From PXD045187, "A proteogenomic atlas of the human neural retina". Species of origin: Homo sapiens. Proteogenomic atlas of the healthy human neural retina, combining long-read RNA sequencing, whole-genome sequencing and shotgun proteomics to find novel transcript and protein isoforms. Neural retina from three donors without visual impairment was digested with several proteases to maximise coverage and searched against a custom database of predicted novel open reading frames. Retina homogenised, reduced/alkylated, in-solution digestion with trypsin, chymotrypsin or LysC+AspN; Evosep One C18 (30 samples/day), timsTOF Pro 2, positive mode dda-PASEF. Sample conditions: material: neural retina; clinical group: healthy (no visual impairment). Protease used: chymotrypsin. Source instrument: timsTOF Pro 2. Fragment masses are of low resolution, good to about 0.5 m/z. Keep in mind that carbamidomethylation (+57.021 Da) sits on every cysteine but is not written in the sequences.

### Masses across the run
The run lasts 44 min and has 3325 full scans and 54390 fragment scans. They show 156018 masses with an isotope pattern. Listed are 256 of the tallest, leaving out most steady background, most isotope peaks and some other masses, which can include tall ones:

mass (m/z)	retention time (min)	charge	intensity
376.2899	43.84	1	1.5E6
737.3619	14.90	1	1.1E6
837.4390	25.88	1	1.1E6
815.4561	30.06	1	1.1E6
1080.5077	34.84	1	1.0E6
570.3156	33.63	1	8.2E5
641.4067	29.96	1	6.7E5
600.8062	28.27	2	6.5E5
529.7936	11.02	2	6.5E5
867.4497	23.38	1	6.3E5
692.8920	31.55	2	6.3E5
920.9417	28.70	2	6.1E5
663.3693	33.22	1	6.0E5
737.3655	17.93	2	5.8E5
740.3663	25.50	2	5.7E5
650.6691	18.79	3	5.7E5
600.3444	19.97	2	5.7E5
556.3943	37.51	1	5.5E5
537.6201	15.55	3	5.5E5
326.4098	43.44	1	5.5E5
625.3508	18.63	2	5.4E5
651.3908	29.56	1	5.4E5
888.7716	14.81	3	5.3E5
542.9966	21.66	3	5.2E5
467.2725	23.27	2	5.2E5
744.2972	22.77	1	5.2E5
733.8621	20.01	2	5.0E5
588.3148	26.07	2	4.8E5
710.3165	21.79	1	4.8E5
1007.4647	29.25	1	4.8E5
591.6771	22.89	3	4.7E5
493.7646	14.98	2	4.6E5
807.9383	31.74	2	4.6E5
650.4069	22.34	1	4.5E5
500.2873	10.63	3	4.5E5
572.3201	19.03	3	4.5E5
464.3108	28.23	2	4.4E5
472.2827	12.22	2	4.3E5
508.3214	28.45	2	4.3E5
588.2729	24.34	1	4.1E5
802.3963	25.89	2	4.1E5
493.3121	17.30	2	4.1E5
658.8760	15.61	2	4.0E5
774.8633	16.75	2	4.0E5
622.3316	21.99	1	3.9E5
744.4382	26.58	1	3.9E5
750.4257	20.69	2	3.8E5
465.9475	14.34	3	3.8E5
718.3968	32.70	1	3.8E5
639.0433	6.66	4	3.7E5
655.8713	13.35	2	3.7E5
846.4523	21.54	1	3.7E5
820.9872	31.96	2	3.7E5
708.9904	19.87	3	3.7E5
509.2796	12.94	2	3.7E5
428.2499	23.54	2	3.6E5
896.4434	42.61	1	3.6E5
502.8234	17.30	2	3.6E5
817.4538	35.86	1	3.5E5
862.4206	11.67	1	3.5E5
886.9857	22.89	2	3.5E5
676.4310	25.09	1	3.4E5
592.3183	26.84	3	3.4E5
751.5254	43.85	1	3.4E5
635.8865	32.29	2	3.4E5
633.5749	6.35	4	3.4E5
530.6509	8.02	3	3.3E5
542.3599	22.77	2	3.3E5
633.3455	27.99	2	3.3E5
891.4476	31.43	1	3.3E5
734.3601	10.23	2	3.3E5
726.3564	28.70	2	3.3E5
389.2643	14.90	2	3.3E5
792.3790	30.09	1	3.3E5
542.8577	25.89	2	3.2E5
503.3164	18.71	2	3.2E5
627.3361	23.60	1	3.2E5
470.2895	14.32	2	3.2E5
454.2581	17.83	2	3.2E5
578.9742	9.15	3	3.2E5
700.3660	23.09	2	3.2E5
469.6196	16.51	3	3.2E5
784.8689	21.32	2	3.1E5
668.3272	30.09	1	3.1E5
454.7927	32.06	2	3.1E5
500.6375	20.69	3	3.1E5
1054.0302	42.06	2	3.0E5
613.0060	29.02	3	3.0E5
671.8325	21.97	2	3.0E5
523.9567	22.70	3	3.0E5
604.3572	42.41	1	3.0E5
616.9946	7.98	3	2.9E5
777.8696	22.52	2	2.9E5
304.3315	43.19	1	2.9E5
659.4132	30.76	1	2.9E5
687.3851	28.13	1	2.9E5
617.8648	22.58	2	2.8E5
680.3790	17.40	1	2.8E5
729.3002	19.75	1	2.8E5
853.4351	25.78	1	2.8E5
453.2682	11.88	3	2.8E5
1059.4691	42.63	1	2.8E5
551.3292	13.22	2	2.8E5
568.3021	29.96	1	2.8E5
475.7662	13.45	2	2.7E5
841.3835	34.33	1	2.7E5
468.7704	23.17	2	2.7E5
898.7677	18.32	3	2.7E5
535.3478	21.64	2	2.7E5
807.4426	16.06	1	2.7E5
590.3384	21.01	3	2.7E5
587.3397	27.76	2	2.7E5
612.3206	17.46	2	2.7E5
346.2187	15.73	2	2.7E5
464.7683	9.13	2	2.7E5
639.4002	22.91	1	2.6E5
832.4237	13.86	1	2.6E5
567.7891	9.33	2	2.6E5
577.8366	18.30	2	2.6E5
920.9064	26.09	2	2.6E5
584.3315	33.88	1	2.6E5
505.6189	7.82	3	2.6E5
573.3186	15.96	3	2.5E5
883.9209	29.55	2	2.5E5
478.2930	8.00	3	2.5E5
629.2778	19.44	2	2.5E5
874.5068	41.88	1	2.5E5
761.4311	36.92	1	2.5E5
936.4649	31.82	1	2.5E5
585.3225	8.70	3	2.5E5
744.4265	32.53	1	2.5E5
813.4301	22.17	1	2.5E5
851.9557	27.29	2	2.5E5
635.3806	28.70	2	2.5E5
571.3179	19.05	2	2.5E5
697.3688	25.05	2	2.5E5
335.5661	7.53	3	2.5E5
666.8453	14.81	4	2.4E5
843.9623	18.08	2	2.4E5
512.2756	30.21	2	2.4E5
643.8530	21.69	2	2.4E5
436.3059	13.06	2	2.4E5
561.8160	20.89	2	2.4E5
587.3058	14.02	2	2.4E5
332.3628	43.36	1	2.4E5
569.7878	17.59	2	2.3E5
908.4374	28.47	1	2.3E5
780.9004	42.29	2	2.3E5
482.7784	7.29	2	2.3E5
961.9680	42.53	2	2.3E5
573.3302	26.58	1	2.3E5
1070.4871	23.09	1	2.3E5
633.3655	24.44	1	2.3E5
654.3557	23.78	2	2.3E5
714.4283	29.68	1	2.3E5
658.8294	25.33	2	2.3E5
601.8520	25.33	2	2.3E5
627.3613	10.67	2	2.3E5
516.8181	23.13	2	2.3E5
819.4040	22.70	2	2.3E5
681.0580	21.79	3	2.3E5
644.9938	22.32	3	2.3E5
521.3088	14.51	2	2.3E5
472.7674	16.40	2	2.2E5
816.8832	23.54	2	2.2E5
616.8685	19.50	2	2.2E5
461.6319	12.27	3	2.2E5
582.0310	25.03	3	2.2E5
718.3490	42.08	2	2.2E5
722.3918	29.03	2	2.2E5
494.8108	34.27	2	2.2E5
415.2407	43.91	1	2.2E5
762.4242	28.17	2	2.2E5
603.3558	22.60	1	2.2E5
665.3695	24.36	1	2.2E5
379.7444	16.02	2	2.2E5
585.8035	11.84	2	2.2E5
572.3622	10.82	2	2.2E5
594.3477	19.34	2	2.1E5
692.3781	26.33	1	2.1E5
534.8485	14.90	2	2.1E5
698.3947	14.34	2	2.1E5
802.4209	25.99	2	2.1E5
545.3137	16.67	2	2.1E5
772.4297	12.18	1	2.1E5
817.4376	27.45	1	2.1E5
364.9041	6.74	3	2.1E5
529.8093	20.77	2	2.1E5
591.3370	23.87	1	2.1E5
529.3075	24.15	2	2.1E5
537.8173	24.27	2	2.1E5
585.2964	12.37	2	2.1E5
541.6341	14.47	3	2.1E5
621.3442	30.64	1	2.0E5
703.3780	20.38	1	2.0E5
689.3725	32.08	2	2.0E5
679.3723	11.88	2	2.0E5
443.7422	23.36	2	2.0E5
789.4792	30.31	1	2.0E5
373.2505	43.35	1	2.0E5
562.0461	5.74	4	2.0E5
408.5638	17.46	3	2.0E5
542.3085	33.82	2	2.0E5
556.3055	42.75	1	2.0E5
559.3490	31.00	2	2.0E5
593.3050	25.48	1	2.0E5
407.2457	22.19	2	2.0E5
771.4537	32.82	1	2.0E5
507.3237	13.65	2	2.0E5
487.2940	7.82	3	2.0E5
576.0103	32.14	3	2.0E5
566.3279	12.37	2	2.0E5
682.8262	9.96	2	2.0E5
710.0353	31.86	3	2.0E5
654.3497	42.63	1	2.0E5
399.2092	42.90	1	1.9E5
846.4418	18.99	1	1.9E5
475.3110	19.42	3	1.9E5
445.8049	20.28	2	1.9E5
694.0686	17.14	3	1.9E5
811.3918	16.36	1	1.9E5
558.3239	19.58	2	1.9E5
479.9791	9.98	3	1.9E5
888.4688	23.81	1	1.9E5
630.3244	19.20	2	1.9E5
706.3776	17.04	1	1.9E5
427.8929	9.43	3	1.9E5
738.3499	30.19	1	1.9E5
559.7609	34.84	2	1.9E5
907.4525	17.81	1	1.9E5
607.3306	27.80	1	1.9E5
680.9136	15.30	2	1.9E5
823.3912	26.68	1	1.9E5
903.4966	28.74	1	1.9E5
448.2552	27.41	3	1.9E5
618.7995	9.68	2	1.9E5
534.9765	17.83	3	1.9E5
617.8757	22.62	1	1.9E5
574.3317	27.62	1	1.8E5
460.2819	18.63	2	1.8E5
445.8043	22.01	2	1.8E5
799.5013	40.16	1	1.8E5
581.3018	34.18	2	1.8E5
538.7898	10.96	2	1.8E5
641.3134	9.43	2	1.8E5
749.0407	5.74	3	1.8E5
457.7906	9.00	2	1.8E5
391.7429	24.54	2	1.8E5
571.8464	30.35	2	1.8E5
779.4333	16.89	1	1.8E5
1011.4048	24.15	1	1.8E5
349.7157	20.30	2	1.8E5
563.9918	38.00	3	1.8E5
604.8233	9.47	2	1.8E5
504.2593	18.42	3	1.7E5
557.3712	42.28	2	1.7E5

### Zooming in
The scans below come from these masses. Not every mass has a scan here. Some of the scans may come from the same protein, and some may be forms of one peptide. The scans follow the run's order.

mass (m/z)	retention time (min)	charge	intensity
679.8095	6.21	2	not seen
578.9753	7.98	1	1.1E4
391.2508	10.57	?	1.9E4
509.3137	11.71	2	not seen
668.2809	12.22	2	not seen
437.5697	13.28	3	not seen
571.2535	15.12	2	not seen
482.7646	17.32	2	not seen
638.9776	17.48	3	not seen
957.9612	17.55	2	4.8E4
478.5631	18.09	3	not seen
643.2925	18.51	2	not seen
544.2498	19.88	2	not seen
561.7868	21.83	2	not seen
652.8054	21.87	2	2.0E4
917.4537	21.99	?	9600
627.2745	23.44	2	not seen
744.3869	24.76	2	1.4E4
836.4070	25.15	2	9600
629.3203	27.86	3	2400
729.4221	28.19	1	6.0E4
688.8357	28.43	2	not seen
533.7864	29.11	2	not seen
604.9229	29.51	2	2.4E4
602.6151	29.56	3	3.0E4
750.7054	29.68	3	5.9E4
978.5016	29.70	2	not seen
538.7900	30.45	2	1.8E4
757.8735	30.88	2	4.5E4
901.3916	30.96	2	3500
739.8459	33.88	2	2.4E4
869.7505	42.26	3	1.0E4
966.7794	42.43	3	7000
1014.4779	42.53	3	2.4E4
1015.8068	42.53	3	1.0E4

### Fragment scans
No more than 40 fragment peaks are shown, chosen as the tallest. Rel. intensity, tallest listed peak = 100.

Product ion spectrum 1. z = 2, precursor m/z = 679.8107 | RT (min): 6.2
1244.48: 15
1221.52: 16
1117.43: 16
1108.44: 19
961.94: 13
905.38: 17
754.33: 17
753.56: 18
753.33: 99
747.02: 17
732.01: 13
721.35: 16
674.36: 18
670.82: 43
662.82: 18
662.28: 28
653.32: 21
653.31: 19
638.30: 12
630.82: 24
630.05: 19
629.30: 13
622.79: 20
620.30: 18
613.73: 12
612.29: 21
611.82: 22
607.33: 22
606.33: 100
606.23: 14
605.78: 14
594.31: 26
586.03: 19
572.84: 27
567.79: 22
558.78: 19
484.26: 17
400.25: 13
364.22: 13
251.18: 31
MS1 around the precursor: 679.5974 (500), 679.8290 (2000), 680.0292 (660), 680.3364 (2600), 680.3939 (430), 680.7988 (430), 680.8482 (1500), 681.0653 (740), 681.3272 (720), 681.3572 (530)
Labelled peaks: 251.18 = b2 | 606.33 = y6 | 607.33 = y6 13C | 620.30 = b6-H2O | 638.30 = b6 | 670.82 = p-H2O 2+ | 721.35 = y7 | 753.33 = b7 | 1108.44 = y11 | 1221.52 = y12 or b12-H2O
Call: HLNESGDPSSKST
Certainty: 90%
Also possible: nothing close
Protein: Protein SET (SET, Q01105) (or a close relative)

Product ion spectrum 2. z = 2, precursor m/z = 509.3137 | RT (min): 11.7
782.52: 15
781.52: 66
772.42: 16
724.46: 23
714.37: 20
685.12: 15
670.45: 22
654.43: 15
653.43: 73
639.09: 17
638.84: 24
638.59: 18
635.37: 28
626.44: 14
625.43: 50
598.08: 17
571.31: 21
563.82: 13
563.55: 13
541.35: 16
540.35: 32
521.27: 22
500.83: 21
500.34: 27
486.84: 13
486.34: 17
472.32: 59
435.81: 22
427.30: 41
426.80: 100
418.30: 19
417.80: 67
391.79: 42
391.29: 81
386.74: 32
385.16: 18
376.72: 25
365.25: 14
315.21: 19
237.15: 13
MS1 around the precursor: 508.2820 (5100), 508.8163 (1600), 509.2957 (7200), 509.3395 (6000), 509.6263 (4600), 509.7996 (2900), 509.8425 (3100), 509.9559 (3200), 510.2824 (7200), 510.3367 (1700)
Labelled peaks: 237.15 = y2 | 315.21 = b3 | 365.25 = y3 | 391.29 = b7 2+ | 426.80 = b8 2+ | 500.34 = p-H2O 2+ | 540.35 = b5 | 635.37 = b6-H2O | 653.43 = b6 | 654.43 = b6 13C | 781.52 = b7 | 782.52 = b7 13C
Call: SARPKLKAF
Certainty: 99%
Also possible: nothing close
Protein: Glutathione S-transferase P (GSTP1, P09211)

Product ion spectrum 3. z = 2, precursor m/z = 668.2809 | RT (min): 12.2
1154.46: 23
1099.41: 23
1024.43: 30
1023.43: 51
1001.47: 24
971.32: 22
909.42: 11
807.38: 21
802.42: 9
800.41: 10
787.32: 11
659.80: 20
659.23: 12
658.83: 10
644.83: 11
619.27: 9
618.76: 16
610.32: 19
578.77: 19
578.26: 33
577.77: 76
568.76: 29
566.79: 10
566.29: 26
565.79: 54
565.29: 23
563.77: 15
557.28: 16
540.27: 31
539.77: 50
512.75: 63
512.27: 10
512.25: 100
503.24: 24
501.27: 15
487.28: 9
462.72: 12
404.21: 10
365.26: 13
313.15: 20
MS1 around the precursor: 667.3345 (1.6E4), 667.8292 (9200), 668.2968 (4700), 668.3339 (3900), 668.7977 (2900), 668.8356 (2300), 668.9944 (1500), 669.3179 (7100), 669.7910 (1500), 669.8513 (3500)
Labelled peaks: 313.15 = y2 | 365.26 = b3 | 404.21 = b7 2+ | 512.25 = b9 2+ | 577.77 = b10 2+ | 618.76 = y10 2+ | 659.23 = p-H2O 2+ | 807.38 = b7 | 971.32 = y8 | 1023.43 = b9 | 1024.43 = b9 13C | 1099.41 = y9 | 1154.46 = b10
Call: VHKPDDDTDMY
Certainty: 99%
Also possible: nothing close
Protein: Isoform 10 of Sorbin and SH3 domain-containing protein 2 (SORBS2, O94875-10) (or a close relative)

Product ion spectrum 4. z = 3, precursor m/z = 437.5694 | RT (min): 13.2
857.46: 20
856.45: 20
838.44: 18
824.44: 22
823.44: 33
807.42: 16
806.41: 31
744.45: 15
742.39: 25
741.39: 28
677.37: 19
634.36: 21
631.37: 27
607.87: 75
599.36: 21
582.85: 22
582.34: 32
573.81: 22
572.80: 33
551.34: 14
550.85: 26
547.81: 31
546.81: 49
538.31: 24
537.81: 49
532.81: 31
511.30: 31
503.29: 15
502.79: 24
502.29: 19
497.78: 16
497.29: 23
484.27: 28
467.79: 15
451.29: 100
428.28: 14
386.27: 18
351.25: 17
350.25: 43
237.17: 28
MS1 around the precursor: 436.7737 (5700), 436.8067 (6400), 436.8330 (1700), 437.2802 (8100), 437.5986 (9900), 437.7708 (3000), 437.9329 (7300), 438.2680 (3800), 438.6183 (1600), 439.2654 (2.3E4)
Labelled peaks: -
Call: none found

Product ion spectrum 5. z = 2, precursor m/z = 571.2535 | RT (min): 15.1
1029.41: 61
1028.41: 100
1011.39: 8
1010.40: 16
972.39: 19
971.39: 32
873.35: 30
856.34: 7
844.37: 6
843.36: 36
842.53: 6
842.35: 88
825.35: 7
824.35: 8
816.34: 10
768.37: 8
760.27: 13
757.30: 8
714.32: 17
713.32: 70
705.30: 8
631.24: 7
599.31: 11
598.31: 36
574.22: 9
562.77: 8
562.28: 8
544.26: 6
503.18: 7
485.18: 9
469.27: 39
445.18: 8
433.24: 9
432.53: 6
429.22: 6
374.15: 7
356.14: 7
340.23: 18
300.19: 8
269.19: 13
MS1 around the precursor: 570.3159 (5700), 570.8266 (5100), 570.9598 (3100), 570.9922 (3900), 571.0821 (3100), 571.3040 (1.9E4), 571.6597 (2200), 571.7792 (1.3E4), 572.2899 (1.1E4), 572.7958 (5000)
Labelled peaks: 269.19 = y2 | 300.19 = b3 | 340.23 = y3 | 429.22 = b4 | 469.27 = y4 | 544.26 = b5 | 562.28 = p-H2O 2+ | 598.31 = y5 | 599.31 = y5 13C | 713.32 = y6 | 714.32 = y6 13C | 824.35 = y7-H2O | 842.35 = y7 | 856.34 = b8-NH3 | 873.35 = b8 | 971.39 = y8 | 972.39 = y8 13C | 1010.40 = y9-H2O | 1011.39 = y9-H2O 13C | 1028.41 = y9 | 1029.41 = y9 13C
Call: LGEEDEEALH
Certainty: 99%
Also possible: nothing close
Protein: Protein SET (SET, Q01105) (or a close relative)

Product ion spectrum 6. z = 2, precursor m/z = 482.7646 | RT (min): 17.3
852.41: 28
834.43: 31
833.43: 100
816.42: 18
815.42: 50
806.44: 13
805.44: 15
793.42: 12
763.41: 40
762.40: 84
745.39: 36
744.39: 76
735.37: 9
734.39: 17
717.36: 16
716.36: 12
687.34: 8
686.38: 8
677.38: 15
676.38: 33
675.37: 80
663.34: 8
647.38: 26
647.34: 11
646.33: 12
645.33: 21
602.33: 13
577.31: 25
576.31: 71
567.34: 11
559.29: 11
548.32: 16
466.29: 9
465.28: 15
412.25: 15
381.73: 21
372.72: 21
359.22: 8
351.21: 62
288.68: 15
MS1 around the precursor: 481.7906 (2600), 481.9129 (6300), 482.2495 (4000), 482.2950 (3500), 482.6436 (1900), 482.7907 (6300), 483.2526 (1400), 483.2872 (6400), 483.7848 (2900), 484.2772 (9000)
Labelled peaks: 351.21 = b3 | 548.32 = a5 | 559.29 = b5-NH3 | 576.31 = b5 | 577.31 = b5 13C | 647.38 = a6 | 675.37 = b6 | 676.38 = b6 13C | 734.39 = y7-NH3 or a7 | 744.39 = b7-H2O | 745.39 = b7-H2O 13C | 762.40 = b7 | 763.41 = b7 13C | 805.44 = a8 | 815.42 = b8-H2O | 833.43 = b8 | 834.43 = b8 13C
Call: VNHPQVSAL
Certainty: 99%
Also possible: nothing close
Protein: Protein SET (SET, Q01105)

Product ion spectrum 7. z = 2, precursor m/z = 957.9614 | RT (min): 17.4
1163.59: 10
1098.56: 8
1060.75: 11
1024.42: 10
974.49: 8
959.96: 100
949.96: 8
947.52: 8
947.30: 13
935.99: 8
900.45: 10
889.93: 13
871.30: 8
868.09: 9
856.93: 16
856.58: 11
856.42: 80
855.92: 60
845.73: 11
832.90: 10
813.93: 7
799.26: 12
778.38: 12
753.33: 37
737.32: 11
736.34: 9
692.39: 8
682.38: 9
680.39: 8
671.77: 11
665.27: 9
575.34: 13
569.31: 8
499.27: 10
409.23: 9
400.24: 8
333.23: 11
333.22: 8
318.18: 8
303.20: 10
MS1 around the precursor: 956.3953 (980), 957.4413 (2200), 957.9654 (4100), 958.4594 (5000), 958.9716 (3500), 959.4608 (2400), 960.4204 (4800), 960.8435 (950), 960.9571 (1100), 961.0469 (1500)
Labelled peaks: 333.23 = y2 | 575.34 = y4 | 736.34 = b7-NH3 | 753.33 = b7 | 832.90 = y15 2+ | 855.92 = b16 2+ | 889.93 = y16 2+ | 1024.42 = b10
Call: HLNESGDPSSKSTEIKW
Certainty: 90%
Also possible: nothing close
Protein: Protein SET (SET, Q01105)

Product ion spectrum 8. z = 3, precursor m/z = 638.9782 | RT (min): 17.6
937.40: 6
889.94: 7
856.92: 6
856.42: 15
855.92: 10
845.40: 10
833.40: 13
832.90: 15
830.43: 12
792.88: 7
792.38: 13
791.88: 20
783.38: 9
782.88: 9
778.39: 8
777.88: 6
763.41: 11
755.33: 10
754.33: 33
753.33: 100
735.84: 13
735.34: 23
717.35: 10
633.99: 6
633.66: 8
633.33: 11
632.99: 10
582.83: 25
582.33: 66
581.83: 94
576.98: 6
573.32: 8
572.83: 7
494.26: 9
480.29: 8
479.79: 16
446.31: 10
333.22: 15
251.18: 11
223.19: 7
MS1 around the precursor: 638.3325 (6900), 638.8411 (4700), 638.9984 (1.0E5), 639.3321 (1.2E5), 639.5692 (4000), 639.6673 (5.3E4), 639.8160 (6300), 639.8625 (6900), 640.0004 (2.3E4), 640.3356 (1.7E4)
Same neutral mass as scan 7, in a different charge state and at about the same time. Recurring here: scan 7's b7, b16 2+, y2 and y15 2+.
Labelled peaks: 223.19 = a2 | 251.18 = b2 | 333.22 = y2 | 446.31 = y3 | 494.26 = b4 | 572.83 = y10-H2O 2+ | 576.98 = b11 2+ | 581.83 = y10 2+ | 633.33 = p-H2O 3+ | 735.34 = b7-H2O or b14 2+ | 753.33 = b7 | 754.33 = b7 13C | 763.41 = y6 | 782.88 = b15-H2O 2+ | 791.88 = b15 2+ | 832.90 = y15 2+ | 855.92 = b16 2+ | 937.40 = b9
Call: HLNESGDPSSKSTEIKW
Certainty: 99%
Also possible: nothing close
Protein: Protein SET (SET, Q01105)

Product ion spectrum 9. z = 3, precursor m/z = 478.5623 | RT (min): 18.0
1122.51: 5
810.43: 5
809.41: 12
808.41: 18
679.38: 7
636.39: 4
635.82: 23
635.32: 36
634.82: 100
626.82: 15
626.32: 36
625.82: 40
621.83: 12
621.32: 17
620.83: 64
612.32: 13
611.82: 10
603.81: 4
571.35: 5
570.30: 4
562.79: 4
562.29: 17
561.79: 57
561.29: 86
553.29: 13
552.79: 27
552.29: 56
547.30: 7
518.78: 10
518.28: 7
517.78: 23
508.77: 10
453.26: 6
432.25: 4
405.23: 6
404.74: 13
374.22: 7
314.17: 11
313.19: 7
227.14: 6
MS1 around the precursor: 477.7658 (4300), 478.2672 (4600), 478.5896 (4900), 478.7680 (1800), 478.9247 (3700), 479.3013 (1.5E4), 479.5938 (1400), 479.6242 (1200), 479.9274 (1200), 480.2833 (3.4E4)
Labelled peaks: 313.19 = y2 | 404.74 = b6 2+ | 453.26 = b7 2+ | 508.77 = b8-H2O 2+ | 517.78 = b8 2+ | 552.29 = b9-H2O 2+ | 561.29 = b9 2+ | 625.82 = b10-H2O 2+ | 626.32 = y5 | 634.82 = b10 2+ | 679.38 = b5 | 808.41 = b6
Call: KRQHEEPESFF
Certainty: 99%
Also possible: nothing close
Protein: Protein SET (SET, Q01105) (or a close relative)

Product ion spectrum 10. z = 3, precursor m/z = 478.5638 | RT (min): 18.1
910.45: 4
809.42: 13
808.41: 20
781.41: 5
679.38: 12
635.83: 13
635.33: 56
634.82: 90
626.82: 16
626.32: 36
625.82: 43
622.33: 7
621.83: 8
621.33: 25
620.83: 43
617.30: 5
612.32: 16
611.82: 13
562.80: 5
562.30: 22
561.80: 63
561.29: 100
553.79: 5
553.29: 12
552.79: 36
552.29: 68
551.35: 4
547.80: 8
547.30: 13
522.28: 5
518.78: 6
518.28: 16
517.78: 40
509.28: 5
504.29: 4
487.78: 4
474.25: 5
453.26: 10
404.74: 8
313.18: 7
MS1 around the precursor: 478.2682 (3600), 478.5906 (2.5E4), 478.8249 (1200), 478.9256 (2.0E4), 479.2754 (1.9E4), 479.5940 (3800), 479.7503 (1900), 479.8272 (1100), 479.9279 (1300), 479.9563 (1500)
Same precursor as scan 9 and at about the same time. Shared peaks include scan 9's b6, b6 2+, b7 2+, b8 2+, b9 2+, b10 2+, y2 and y5.
Labelled peaks: 313.18 = y2 | 404.74 = b6 2+ | 453.26 = b7 2+ | 517.78 = b8 2+ | 552.29 = b9-H2O 2+ | 561.29 = b9 2+ | 625.82 = b10-H2O 2+ | 626.32 = y5 | 634.82 = b10 2+ | 679.38 = b5 | 808.41 = b6 | 809.42 = b6 13C
Call: KRQHEEPESFF
Certainty: 99%
Also possible: nothing close
Protein: Protein SET (SET, Q01105) (or a close relative)

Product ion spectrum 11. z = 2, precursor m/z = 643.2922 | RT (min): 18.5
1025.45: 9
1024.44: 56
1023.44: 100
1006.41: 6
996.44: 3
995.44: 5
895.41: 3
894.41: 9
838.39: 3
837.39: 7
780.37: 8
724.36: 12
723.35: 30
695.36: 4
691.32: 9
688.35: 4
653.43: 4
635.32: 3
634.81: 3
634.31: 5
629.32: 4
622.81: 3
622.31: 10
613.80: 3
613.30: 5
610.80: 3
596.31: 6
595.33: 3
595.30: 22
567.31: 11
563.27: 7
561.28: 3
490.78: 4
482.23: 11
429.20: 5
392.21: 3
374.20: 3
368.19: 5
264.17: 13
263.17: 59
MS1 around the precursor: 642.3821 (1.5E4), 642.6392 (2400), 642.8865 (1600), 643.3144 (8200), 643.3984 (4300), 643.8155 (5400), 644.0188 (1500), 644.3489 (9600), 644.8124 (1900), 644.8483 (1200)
Labelled peaks: 263.17 = y2 | 368.19 = b3 | 374.20 = y3-H2O | 392.21 = y3 | 482.23 = b4 | 563.27 = y6 | 567.31 = a5 | 595.30 = b5 | 634.31 = p-H2O 2+ | 691.32 = y7 | 695.36 = a6 | 723.35 = b6 | 724.36 = b6 13C | 780.37 = b7 | 837.39 = b8 | 838.39 = b8 13C | 894.41 = b9 | 895.41 = b9 13C | 995.44 = a10 | 1006.41 = b10-NH3 | 1023.44 = b10 | 1024.44 = b10 13C
Call: THENIQGGGEPF
Certainty: 99%
Also possible: nothing close
Protein: Isoform 10 of Sorbin and SH3 domain-containing protein 2 (SORBS2, O94875-10) (or a close relative)

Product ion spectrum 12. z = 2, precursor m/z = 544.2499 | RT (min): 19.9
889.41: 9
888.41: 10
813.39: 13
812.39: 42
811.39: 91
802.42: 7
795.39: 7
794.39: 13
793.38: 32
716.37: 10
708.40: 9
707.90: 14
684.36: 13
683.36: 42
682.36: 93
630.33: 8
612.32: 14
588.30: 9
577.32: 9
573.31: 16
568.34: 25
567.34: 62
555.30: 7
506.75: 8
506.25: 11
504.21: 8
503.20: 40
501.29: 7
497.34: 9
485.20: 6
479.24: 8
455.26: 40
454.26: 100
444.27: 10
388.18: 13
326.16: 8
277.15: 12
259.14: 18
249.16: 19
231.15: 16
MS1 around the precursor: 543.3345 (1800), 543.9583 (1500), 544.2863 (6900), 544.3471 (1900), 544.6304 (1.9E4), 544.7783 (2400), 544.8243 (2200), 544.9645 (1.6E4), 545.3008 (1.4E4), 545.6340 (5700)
Labelled peaks: 249.16 = a2 | 259.14 = b2-H2O | 277.15 = b2 | 326.16 = y3 | 388.18 = b3-H2O | 454.26 = y4 | 455.26 = y4 13C | 503.20 = b4-H2O | 567.34 = y5 | 568.34 = y5 13C | 682.36 = y6 | 683.36 = y6 13C | 811.39 = y7 | 812.39 = y7 13C | 888.41 = b8-H2O
Call: EFEDIKSGY
Certainty: 99%
Also possible: nothing close
Protein: Protein SET (SET, Q01105) (or a close relative)

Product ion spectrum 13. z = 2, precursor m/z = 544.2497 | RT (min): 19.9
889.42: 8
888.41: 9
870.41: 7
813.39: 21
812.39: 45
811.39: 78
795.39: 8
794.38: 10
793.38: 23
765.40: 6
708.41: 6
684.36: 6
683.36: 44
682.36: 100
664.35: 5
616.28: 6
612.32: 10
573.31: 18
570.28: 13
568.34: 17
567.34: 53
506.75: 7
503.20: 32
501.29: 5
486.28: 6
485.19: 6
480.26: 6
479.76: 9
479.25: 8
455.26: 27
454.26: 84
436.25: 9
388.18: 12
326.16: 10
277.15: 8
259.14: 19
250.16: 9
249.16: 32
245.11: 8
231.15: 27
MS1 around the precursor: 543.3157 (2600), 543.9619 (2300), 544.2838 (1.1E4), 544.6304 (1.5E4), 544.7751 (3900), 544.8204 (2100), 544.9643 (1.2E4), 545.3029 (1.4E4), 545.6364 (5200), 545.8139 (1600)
Same precursor as scan 12 and at about the same time. Shared peaks include scan 12's b2, y3, y4, y5, y6 and y7.
Labelled peaks: 249.16 = a2 | 259.14 = b2-H2O | 277.15 = b2 | 326.16 = y3 | 388.18 = b3-H2O | 436.25 = y4-H2O | 454.26 = y4 | 455.26 = y4 13C | 479.76 = y8 2+ | 503.20 = b4-H2O | 567.34 = y5 | 568.34 = y5 13C | 616.28 = b5-H2O | 664.35 = y6-H2O | 682.36 = y6 | 683.36 = y6 13C | 793.38 = y7-H2O | 811.39 = y7 | 812.39 = y7 13C | 888.41 = b8-H2O
Call: EFEDIKSGY
Certainty: 99%
Also possible: nothing close
Protein: Protein SET (SET, Q01105) (or a close relative)

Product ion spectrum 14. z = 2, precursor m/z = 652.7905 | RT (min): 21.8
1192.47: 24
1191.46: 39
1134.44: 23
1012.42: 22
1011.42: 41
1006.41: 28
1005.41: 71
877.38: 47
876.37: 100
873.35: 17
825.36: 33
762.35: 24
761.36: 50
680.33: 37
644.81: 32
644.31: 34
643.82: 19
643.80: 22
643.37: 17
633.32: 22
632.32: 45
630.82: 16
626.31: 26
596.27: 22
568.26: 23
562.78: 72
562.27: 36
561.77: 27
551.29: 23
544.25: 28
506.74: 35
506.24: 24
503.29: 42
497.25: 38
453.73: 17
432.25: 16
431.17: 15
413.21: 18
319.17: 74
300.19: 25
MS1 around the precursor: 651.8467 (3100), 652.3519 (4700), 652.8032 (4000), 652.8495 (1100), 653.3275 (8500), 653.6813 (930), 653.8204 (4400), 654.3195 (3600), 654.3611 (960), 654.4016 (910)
Compared with scan 5, the neutral mass is about 163.07 Da heavier. Shared peaks include scan 5's b3, b5 and b8. Moved by the same mass: scan 5's y2 to 432.25 (y3 here), y3 to 503.29 (y4 here), y4 to 632.32 (y5 here), y5 to 761.36 (y6 here), y6 to 876.37 (y7 here).
Labelled peaks: 300.19 = b3 | 319.17 = y2 | 432.25 = y3 | 503.29 = y4 | 544.25 = b5 | 562.27 = b10 2+ | 596.27 = y10 2+ | 632.32 = y5 | 633.32 = y5 13C | 643.80 = p-H2O 2+ | 761.36 = y6 | 762.35 = y6 13C | 873.35 = b8 | 876.37 = y7 | 877.38 = y7 13C | 1005.41 = y8 | 1006.41 = y8 13C | 1134.44 = y9 | 1191.46 = y10 | 1192.47 = y10 13C
Call: LGEEDEEALHY
Certainty: 90%
Also possible: nothing close
Protein: Protein SET (SET, Q01105) (or a close relative)

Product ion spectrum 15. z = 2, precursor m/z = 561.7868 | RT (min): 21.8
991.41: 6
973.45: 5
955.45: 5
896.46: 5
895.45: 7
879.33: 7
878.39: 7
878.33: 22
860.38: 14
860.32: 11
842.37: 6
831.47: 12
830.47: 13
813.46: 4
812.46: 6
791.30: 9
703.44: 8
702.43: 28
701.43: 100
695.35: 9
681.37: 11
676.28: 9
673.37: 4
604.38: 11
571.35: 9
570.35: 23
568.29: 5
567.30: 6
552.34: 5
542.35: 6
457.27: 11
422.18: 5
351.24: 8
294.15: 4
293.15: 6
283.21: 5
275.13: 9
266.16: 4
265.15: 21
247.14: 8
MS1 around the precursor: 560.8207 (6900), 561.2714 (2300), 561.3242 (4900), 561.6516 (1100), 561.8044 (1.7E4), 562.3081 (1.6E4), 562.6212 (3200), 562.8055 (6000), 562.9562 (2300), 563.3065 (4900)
Labelled peaks: 265.15 = a2 | 275.13 = b2-H2O | 293.15 = b2 | 351.24 = y7 2+ | 422.18 = b3 | 604.38 = y6 | 701.43 = y7 | 702.43 = y7 13C | 791.30 = b7 | 812.46 = y8-H2O | 830.47 = y8 | 860.38 = b8-H2O | 878.33 = b8 | 973.45 = b9-H2O | 991.41 = b9
Call: EYEPGKSSIL
Certainty: 99%
Also possible: nothing close
Protein: Isoform 10 of Sorbin and SH3 domain-containing protein 2 (SORBS2, O94875-10) (or a close relative)

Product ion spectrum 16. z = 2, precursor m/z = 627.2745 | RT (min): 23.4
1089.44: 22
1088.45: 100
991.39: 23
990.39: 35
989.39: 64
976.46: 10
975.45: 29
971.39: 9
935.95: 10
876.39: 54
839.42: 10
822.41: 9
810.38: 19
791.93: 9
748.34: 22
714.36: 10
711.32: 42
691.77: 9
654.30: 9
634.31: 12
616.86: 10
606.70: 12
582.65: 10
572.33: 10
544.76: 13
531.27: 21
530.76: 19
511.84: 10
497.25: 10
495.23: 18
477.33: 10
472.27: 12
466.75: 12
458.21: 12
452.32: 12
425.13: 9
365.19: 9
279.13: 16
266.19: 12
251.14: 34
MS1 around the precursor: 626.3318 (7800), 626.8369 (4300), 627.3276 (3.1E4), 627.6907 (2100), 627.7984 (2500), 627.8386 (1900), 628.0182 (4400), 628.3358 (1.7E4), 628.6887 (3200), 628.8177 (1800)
Labelled peaks: 251.14 = a2 | 279.13 = b2 | 466.75 = b8 2+ | 495.23 = b9 2+ | 544.76 = b10 2+ | 748.34 = y7 | 876.39 = y8 | 971.39 = b9-H2O | 975.45 = y9 | 976.46 = y9 13C | 989.39 = b9 | 990.39 = b9 13C | 1088.45 = b10 | 1089.44 = b10 13C
Call: DYVQDHSSGVF
Certainty: 99%
Also possible: nothing close
Protein: Isoform 10 of Sorbin and SH3 domain-containing protein 2 (SORBS2, O94875-10) (or a close relative)

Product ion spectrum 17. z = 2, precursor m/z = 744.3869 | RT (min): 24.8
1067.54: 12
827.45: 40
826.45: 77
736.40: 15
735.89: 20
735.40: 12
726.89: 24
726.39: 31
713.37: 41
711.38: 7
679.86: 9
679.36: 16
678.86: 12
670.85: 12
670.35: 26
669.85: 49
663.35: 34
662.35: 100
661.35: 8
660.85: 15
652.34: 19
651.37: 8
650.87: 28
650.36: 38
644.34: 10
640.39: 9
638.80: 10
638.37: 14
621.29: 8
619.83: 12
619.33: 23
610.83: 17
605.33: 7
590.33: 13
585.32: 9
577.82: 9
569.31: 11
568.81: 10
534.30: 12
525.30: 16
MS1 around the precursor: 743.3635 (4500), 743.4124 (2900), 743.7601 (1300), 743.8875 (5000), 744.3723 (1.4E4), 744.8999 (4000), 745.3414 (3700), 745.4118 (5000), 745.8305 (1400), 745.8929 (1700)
Labelled peaks: 644.34 = y7-H2O | 650.36 = y13 2+ | 662.35 = y7 | 663.35 = y7 13C | 713.37 = b7 | 735.40 = p-H2O 2+ | 826.45 = b8 | 827.45 = b8 13C | 1067.54 = b11
Call: TSPGRVDLPGSSTTL
Certainty: 90%
Also possible: nothing close
Protein: Isoform 10 of Sorbin and SH3 domain-containing protein 2 (SORBS2, O94875-10) (or a close relative)

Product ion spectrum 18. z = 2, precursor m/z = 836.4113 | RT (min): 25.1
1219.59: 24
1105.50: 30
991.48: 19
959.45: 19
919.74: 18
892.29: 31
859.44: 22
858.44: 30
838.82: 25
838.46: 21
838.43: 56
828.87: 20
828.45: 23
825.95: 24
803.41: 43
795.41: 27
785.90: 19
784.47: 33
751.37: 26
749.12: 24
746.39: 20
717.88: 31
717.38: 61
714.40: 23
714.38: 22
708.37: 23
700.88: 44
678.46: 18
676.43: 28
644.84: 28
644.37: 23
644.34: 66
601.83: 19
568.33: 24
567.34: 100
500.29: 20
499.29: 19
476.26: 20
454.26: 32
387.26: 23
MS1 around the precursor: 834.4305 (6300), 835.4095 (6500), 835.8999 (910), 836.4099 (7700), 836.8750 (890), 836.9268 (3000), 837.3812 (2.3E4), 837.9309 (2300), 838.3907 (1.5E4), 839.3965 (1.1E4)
Labelled peaks: 454.26 = y4 | 567.34 = y5 | 644.34 = y11 2+ | 714.40 = b6 | 717.38 = b12 2+ | 1105.50 = b9
Call: RVEVTEFEDIKSGY
Certainty: 50%
Also possible: nothing close
Protein: Protein SET (SET, Q01105), if the peptide is right

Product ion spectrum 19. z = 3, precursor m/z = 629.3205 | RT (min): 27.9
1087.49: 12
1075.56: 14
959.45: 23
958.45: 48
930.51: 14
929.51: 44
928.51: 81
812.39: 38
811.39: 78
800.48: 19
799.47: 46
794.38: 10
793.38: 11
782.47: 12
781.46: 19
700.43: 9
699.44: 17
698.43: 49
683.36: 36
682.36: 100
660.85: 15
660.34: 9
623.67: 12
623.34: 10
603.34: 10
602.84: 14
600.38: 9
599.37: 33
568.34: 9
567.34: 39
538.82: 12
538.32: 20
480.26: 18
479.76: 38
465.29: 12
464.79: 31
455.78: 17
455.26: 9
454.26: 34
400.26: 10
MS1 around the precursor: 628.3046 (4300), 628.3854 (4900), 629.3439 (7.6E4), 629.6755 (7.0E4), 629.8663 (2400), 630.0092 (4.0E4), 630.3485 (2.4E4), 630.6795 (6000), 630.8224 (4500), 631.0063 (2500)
Against scan 12, the neutral mass is about 798.45 Da heavier. Shared peaks include scan 12's y4, y5, y6 and y7. Shifted by that mass: that scan's b2 to 1075.56 (b9 here).
Labelled peaks: 400.26 = b7 2+ | 454.26 = y4 | 455.26 = y4 13C | 455.78 = b8-H2O 2+ | 464.79 = b8 2+ | 479.76 = y8 2+ | 538.32 = b9 2+ | 567.34 = y5 | 568.34 = y5 13C | 599.37 = b5 | 600.38 = b5 13C | 602.84 = b10 2+ | 623.67 = p-H2O 3+ | 660.34 = b11 2+ | 682.36 = y6 | 683.36 = y6 13C | 698.43 = b6 | 699.44 = b6 13C | 793.38 = y7-H2O | 799.47 = b7 | 800.48 = b7 13C | 811.39 = y7 | 812.39 = y7 13C | 928.51 = b8 | 929.51 = b8 13C | 958.45 = y8 | 959.45 = y8 13C | 1075.56 = b9 | 1087.49 = y9
Call: LTRVEVTEFEDIKSGY
Certainty: 99%
Also possible: nothing close
Protein: Protein SET (SET, Q01105)

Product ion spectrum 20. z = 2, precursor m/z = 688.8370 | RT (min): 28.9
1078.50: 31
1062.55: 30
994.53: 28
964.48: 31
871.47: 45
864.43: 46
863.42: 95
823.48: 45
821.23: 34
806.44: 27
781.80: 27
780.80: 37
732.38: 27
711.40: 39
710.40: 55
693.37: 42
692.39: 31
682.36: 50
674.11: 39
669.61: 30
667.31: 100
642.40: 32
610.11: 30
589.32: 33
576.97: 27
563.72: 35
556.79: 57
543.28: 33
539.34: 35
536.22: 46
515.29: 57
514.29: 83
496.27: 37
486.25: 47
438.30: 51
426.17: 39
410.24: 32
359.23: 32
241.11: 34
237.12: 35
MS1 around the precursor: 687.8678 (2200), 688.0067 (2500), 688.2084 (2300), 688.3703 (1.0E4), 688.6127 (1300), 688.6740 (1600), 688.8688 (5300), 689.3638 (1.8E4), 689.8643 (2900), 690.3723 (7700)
Labelled peaks: 426.17 = y3 | 496.27 = b5-H2O | 514.29 = b5 | 667.31 = y5 | 692.39 = b7-H2O | 710.40 = b7 | 806.44 = b8-NH3 | 823.48 = b8 | 863.42 = y7 | 864.43 = y7 13C | 964.48 = y8 | 1062.55 = b10-H2O | 1078.50 = y9
Call: ANINTPVLQEDY
Certainty: 99%
Also possible: nothing close
Protein: Isoform 10 of Sorbin and SH3 domain-containing protein 2 (SORBS2, O94875-10)

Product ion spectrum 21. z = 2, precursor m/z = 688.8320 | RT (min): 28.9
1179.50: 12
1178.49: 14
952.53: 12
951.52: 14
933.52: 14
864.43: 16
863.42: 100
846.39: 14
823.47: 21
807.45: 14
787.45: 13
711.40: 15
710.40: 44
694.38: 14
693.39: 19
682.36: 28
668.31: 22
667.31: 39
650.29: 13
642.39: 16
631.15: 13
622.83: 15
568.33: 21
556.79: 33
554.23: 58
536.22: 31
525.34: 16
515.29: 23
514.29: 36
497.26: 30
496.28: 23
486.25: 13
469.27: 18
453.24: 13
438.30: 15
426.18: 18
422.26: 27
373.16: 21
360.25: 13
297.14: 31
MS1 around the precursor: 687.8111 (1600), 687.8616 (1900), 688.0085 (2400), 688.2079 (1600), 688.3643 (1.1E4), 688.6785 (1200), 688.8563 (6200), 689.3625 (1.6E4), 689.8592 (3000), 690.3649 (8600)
Same precursor as scan 20 and at about the same time. Recurring here: that scan's b5, b7, b8, y3, y5 and y7.
Labelled peaks: 297.14 = y2 | 426.18 = y3 | 486.25 = a5 | 496.28 = b5-H2O | 497.26 = b5-NH3 | 514.29 = b5 | 536.22 = y4-H2O | 554.23 = y4 | 650.29 = y5-NH3 | 667.31 = y5 | 668.31 = y5 13C | 693.39 = b7-NH3 | 710.40 = b7 | 711.40 = b7 13C | 823.47 = b8 | 846.39 = y7-NH3 | 863.42 = y7 | 864.43 = y7 13C | 933.52 = b9-H2O | 951.52 = b9
Call: ANINTPVLQEDY
Certainty: 90%
Also possible: nothing close
Protein: Isoform 10 of Sorbin and SH3 domain-containing protein 2 (SORBS2, O94875-10)

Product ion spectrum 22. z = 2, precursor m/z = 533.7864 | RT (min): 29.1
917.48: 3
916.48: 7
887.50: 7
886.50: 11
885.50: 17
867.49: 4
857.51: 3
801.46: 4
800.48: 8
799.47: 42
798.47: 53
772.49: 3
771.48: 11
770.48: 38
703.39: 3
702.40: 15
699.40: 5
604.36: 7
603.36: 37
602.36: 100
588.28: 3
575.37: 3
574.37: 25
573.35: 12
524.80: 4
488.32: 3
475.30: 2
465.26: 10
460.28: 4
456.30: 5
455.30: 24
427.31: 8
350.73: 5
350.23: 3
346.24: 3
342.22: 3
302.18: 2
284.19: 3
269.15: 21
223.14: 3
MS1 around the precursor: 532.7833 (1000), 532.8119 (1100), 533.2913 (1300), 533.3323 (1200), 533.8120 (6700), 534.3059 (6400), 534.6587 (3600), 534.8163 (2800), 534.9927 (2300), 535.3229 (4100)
Labelled peaks: 269.15 = y2 | 342.22 = b3 | 427.31 = a4 | 455.30 = b4 | 456.30 = b4 13C | 465.26 = y4 | 524.80 = p-H2O 2+ | 574.37 = a5 | 602.36 = b5 | 603.36 = b5 13C | 699.40 = b6 | 770.48 = a7 | 798.47 = b7 | 857.51 = a8 | 867.49 = b8-H2O | 885.50 = b8 | 886.50 = b8 13C
Call: RQGIFPVSY
Certainty: 99%
Also possible: nothing close
Protein: Isoform 10 of Sorbin and SH3 domain-containing protein 2 (SORBS2, O94875-10) (or a close relative)

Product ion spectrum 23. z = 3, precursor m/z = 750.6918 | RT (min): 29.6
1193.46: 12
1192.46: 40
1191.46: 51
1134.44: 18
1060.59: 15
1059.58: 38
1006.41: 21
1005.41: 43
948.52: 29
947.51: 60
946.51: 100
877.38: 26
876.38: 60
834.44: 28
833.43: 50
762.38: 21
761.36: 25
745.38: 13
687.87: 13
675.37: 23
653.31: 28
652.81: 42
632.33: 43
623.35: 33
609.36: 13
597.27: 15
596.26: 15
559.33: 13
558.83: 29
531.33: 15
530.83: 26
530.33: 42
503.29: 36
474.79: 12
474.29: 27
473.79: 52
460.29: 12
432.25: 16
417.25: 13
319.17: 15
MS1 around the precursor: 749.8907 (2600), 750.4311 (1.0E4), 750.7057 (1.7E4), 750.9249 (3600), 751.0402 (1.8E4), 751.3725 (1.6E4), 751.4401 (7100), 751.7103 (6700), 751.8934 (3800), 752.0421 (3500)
Relative to scan 14, this peptide measures about 945.49 Da heavier. The peaks in common include scan 14's y4, y5, y6, y7, y8, y9, y10 and y10 2+.
Labelled peaks: 319.17 = y2 | 417.25 = b8 2+ | 432.25 = y3 | 473.79 = b9 2+ | 503.29 = y4 | 530.33 = b10 2+ | 558.83 = b11 2+ | 596.26 = y10 2+ | 623.35 = b12 2+ | 632.33 = y5 | 652.81 = y11 2+ | 675.37 = b6 | 687.87 = b13 2+ | 761.36 = y6 | 833.43 = b8 | 834.44 = b8 13C | 876.38 = y7 | 877.38 = y7 13C | 946.51 = b9 | 947.51 = b9 13C | 1005.41 = y8 | 1006.41 = y8 13C | 1059.58 = b10 | 1060.59 = b10 13C | 1134.44 = y9 | 1191.46 = y10 | 1192.46 = y10 13C
Call: VNHPQVSALLGEEDEEALHY
Certainty: 99%
Also possible: nothing close
Protein: Protein SET (SET, Q01105)

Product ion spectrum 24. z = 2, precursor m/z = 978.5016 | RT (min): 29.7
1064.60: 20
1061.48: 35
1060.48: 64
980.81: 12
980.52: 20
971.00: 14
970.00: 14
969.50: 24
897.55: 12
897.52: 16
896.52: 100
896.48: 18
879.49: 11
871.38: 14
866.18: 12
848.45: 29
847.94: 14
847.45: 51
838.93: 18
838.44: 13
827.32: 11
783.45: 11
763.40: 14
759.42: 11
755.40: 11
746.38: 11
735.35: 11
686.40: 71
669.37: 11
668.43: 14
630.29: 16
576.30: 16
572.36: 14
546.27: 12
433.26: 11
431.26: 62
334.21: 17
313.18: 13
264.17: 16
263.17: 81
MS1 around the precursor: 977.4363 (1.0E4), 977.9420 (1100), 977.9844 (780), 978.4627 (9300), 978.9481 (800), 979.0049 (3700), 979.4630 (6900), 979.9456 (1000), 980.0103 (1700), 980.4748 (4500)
Labelled peaks: 263.17 = y2 | 334.21 = y3 | 431.26 = y4 | 546.27 = y5 | 572.36 = b5 | 630.29 = y6-NH3 | 668.43 = b6-H2O | 686.40 = b6 | 755.40 = a7 | 763.40 = b15 2+ | 783.45 = b7 | 847.45 = b17 2+ | 879.49 = b8-NH3 | 896.52 = b8 | 897.52 = b8 13C | 969.50 = p-H2O 2+ | 1060.48 = y11 | 1061.48 = y11 13C | 1064.60 = b10
Call: TQKITNPLPAASSTDPAPF
Certainty: 99%
Also possible: nothing close
Protein: Isoform 10 of Sorbin and SH3 domain-containing protein 2 (SORBS2, O94875-10)

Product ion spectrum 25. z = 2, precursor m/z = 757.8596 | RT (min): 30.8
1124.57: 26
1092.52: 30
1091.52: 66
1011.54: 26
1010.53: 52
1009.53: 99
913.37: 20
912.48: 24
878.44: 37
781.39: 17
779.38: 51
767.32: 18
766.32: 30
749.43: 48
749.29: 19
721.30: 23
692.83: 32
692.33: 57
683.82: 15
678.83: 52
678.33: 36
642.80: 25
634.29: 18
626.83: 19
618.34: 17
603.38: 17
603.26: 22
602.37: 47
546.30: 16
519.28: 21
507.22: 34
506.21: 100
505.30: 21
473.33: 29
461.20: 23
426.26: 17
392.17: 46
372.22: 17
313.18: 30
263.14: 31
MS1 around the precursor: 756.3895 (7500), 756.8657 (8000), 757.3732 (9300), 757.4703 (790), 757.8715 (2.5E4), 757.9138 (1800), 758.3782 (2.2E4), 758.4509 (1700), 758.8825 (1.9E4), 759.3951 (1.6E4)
Labelled peaks: 263.14 = b2 | 392.17 = b3 | 473.33 = y4 | 505.30 = y8 2+ | 506.21 = b4 | 507.22 = b4 13C | 602.37 = y5 | 603.26 = b5 | 626.83 = y10 2+ | 642.80 = b10 2+ | 692.33 = b11 2+ | 749.43 = y6 | 766.32 = b6 | 767.32 = b6 13C | 912.48 = y7 | 1009.53 = y8 | 1010.53 = y8 13C
Call: FDENPYFENKVL
Certainty: 99%
Also possible: nothing close
Protein: Protein SET (SET, Q01105)

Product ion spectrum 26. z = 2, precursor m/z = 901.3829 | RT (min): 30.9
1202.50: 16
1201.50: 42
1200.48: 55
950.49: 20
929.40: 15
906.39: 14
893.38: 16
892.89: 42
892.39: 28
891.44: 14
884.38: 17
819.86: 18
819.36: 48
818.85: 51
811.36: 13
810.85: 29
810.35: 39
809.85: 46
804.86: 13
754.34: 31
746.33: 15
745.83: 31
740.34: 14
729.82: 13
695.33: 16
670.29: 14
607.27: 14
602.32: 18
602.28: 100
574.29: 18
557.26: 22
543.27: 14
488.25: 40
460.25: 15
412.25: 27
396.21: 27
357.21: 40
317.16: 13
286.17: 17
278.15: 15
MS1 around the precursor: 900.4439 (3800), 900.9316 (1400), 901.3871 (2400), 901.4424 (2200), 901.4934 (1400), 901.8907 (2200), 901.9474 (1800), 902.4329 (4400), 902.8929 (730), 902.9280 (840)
Labelled peaks: 278.15 = y2-NH3 | 286.17 = b3 | 357.21 = b4 | 396.21 = y3 | 460.25 = a5 | 488.25 = b5 | 543.27 = y4 | 574.29 = a6 | 602.28 = b6 | 754.34 = b14 2+ | 818.85 = b15 2+ | 892.39 = p-H2O 2+ | 929.40 = y7 | 1200.48 = y10 | 1201.50 = y10 13C
Call: GIDAMNPSSRDDFTEF
Certainty: 99%
Also possible: nothing close
Protein: Eukaryotic translation initiation factor 3 subunit J (EIF3J, O75822)

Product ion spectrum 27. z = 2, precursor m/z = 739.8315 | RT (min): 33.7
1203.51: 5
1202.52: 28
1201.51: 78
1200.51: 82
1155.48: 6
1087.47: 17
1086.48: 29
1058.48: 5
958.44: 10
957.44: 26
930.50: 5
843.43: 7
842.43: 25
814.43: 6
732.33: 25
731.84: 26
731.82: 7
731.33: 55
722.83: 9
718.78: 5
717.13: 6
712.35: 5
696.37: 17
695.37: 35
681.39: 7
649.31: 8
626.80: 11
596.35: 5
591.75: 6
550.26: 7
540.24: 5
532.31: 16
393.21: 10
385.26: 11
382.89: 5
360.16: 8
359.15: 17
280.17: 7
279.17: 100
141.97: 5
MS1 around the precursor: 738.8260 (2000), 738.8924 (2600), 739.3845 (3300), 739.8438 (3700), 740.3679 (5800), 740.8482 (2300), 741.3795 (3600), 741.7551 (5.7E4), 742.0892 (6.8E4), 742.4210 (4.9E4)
Labelled peaks: 279.17 = y2 | 385.26 = b3 | 393.21 = y3 | 532.31 = b4 | 649.31 = b10 2+ | 695.37 = b5 | 696.37 = b5 13C | 814.43 = a6 | 842.43 = b6 | 843.43 = b6 13C | 930.50 = y7-NH3 | 957.44 = b7 | 958.44 = b7 13C | 1058.48 = a8 | 1086.48 = b8 | 1087.47 = b8 13C | 1200.51 = b9 | 1201.51 = b9 13C
Call: RIDFYFDENPY
Certainty: 99%
Also possible: nothing close
Protein: Protein SET (SET, Q01105) (or a close relative)

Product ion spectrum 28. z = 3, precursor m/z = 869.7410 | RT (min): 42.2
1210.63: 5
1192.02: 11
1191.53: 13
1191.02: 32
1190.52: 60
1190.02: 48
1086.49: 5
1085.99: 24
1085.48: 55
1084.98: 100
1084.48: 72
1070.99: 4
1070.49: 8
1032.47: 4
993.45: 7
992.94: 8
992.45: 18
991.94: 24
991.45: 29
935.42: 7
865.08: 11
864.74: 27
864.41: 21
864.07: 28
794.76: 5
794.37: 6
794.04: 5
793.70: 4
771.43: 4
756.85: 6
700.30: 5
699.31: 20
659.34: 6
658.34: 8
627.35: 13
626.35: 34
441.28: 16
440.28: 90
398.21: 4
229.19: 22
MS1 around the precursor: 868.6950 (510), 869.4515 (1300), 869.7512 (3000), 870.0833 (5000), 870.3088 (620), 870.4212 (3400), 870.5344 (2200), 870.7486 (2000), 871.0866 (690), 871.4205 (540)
Labelled peaks: 229.19 = y2 | 440.28 = y4 | 626.35 = y5 | 699.31 = b14 2+ | 794.04 = b22 3+ | 864.07 = p-H2O 3+ | 991.94 = b19 2+ | 1084.98 = b20 2+ | 1190.52 = b22 2+ | 1210.63 = y10
Call: TDHSDAGADELGEVIKDDIWPNPL
Certainty: 90%
Also possible: nothing close
Protein: Protein SET (SET, Q01105)

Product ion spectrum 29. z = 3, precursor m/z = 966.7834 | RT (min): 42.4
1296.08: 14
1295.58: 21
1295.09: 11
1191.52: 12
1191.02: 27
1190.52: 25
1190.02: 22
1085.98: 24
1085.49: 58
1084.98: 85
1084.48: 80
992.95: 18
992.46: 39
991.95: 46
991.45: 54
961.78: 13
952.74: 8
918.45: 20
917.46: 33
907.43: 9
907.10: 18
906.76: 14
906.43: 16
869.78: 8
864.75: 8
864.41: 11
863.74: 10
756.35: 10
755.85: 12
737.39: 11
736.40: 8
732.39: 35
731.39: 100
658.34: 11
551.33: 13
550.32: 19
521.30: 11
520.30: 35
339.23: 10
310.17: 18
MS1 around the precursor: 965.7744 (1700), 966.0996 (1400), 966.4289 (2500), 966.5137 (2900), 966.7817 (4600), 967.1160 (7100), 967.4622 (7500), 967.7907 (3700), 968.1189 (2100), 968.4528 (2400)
Relative to scan 28, this peptide measures about 291.13 Da heavier. The peaks in common include scan 28's b19 2+, b20 2+ and b22 2+. Moved by the same mass: scan 28's y2 to 520.30 (y4 here), y4 to 731.39 (y6 here), y5 to 917.46 (y7 here).
Labelled peaks: 310.17 = y2 | 520.30 = y4 | 521.30 = y4 13C | 731.39 = y6 | 732.39 = y6 13C | 737.39 = b8-H2O | 755.85 = b15 2+ or b21 3+ | 906.76 = b25 3+ | 917.46 = y7 | 918.45 = y7 13C | 991.45 = b19 2+ | 1084.98 = b20 2+ | 1190.52 = b22 2+ | 1295.58 = b24 2+
Call: TDHSDAGADELGEVIKDDIWPNPLQY
Certainty: 60%
Also possible: nothing close
Protein: Protein SET (SET, Q01105), if the peptide is right

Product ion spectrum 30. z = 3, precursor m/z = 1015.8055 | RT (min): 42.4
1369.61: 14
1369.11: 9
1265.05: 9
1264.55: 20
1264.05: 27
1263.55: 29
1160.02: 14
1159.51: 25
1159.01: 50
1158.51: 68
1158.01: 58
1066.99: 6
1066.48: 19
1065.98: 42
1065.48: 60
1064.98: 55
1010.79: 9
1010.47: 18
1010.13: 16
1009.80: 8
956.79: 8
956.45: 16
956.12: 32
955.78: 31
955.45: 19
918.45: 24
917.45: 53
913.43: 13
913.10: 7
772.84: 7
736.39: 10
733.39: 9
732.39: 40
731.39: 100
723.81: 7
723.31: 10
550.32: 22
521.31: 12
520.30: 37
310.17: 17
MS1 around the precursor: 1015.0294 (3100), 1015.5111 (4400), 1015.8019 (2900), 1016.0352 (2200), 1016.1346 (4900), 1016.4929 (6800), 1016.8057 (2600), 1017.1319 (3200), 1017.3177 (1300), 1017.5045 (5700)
Labelled peaks: 310.17 = y2 | 520.30 = y4 | 521.31 = y4 13C | 723.31 = b14 2+ | 731.39 = y6 | 732.39 = y6 13C | 772.84 = b15 2+ | 913.10 = b25 3+ | 917.45 = y7 | 918.45 = y7 13C | 955.78 = b26 3+ | 1010.13 = p-H2O 3+ | 1065.48 = b20 2+ | 1158.51 = b21 2+ | 1263.55 = b23 2+ | 1369.11 = b25 2+
Call: FTDHSDAGADELGEVIKDDIWPNPLQY
Certainty: 60%
Also possible: nothing close
Protein: Protein SET (SET, Q01105), if the peptide is right

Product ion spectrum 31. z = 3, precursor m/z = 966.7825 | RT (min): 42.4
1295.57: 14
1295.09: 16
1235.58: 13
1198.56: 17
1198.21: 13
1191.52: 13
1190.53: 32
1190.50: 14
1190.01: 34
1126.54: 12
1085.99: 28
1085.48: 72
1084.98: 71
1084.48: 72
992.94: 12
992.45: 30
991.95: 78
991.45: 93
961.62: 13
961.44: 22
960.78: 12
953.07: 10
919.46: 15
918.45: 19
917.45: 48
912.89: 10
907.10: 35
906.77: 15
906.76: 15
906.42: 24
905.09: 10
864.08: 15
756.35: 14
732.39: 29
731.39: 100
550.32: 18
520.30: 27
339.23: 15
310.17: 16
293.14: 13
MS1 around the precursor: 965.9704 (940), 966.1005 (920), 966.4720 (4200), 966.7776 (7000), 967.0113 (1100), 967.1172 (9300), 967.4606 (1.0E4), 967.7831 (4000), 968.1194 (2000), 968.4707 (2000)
Compared with scan 28, the neutral mass is about 291.12 Da heavier. The peaks in common include scan 28's b19 2+. Moved by the same mass: scan 28's y2 to 520.30 (y4 here), y4 to 731.39 (y6 here), y5 to 917.45 (y7 here).
Labelled peaks: 293.14 = y2-NH3 | 310.17 = y2 | 520.30 = y4 | 731.39 = y6 | 732.39 = y6 13C | 864.08 = b24 3+ | 906.77 = b25 3+ | 917.45 = y7 | 918.45 = y7 13C | 960.78 = p-H2O 3+ | 991.45 = b19 2+ | 1084.48 = b20 2+ | 1190.01 = b22 2+ | 1295.09 = b24 2+
Call: TDHSDAGADELGEVIKDDIWPNPLQY
Certainty: 60%
Also possible: nothing close
Protein: Protein SET (SET, Q01105), if the peptide is right

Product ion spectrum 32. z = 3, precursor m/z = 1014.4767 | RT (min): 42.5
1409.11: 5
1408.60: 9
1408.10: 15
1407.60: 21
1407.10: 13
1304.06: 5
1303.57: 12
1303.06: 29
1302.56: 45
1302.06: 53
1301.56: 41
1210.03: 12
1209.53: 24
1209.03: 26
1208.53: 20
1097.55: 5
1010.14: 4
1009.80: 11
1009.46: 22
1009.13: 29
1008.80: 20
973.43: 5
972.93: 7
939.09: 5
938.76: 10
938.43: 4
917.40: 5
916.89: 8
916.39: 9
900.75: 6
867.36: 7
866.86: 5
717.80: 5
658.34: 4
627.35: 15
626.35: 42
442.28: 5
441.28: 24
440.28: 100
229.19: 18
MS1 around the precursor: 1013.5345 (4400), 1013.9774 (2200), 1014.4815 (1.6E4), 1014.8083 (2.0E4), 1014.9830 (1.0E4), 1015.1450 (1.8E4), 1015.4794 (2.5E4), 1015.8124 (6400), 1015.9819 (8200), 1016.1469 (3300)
Relative to scan 28, this peptide measures about 434.21 Da heavier. Shared peaks include scan 28's y2, y4 and y5. Shifted by that mass, divided by the ion's charge: scan 28's b14 2+ to 916.39 (b17 2+ here), b19 2+ to 1209.03 (b22 2+ here), b20 2+ to 1302.06 (b23 2+ here), b22 2+ to 1407.60 (b25 2+ here), b22 3+ to 938.76 (b25 3+ here).
Labelled peaks: 229.19 = y2 | 440.28 = y4 | 441.28 = y4 13C | 626.35 = y5 | 627.35 = y5 13C | 866.86 = b16 2+ | 900.75 = b24 3+ | 916.39 = b17 2+ | 938.76 = b25 3+ | 972.93 = b18 2+ | 1008.80 = p-H2O 3+ | 1097.55 = y9 | 1209.03 = b22 2+ | 1302.06 = b23 2+ | 1407.60 = b25 2+
Call: TWFTDHSDAGADELGEVIKDDIWPNPL
Certainty: 90%
Also possible: nothing close
Protein: Protein SET (SET, Q01105)

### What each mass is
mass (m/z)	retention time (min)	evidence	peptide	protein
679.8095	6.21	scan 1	HLNESGDPSSKST	SET (or a close relative)
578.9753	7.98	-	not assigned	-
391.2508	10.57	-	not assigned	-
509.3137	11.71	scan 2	SARPKLKAF	GSTP1
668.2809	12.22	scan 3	VHKPDDDTDMY	SORBS2 (or a close relative)
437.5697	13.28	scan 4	not assigned	-
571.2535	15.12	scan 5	LGEEDEEALH	SET (or a close relative)
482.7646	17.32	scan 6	VNHPQVSAL	SET
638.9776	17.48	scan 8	HLNESGDPSSKSTEIKW	SET
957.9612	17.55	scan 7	HLNESGDPSSKSTEIKW	SET
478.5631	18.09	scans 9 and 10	KRQHEEPESFF	SET (or a close relative)
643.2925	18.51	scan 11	THENIQGGGEPF	SORBS2 (or a close relative)
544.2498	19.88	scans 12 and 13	EFEDIKSGY	SET (or a close relative)
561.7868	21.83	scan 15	EYEPGKSSIL	SORBS2 (or a close relative)
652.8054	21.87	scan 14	LGEEDEEALHY	SET (or a close relative)
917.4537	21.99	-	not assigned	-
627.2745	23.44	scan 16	DYVQDHSSGVF	SORBS2 (or a close relative)
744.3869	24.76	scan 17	TSPGRVDLPGSSTTL	SORBS2 (or a close relative)
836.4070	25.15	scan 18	RVEVTEFEDIKSGY (uncertain)	SET, if the peptide is right
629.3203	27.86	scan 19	LTRVEVTEFEDIKSGY	SET
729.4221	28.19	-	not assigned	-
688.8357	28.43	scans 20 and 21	ANINTPVLQEDY	SORBS2
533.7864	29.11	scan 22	RQGIFPVSY	SORBS2 (or a close relative)
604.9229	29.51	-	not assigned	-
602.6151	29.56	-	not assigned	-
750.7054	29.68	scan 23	VNHPQVSALLGEEDEEALHY	SET
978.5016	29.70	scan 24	TQKITNPLPAASSTDPAPF	SORBS2
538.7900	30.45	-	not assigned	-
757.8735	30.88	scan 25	FDENPYFENKVL	SET
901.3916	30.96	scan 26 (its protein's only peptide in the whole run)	GIDAMNPSSRDDFTEF	EIF3J (rests on one peptide)
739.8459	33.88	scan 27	RIDFYFDENPY	SET (or a close relative)
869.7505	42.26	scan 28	TDHSDAGADELGEVIKDDIWPNPL	SET
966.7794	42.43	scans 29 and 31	TDHSDAGADELGEVIKDDIWPNPLQY (uncertain)	SET, if the peptide is right
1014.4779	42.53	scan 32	TWFTDHSDAGADELGEVIKDDIWPNPL	SET
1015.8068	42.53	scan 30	FTDHSDAGADELGEVIKDDIWPNPLQY (uncertain)	SET, if the peptide is right

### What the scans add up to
- Scans 1, 5, 6, 7, 8, 9, 10, 12, 13, 14, 19, 23, 25, 27, 28 and 32: 13 peptides of Protein SET (SET, Q01105). These scans cover residues 100-152, 157-173 and 193-230 of its 290 residues. 6 of the peptides could also come from a close relative. Scans 18, 29, 30 and 31 may belong here too.
- Scans 3, 11, 15, 16, 17, 20, 21, 22 and 24: 8 peptides of Isoform 10 of Sorbin and SH3 domain-containing protein 2 (SORBS2, O94875-10). These scans cover residues 24-54, 287-297, 393-402, 467-477, 528-542, 709-717 and 759-770 of its 824 residues. 6 of the peptides could also come from a close relative.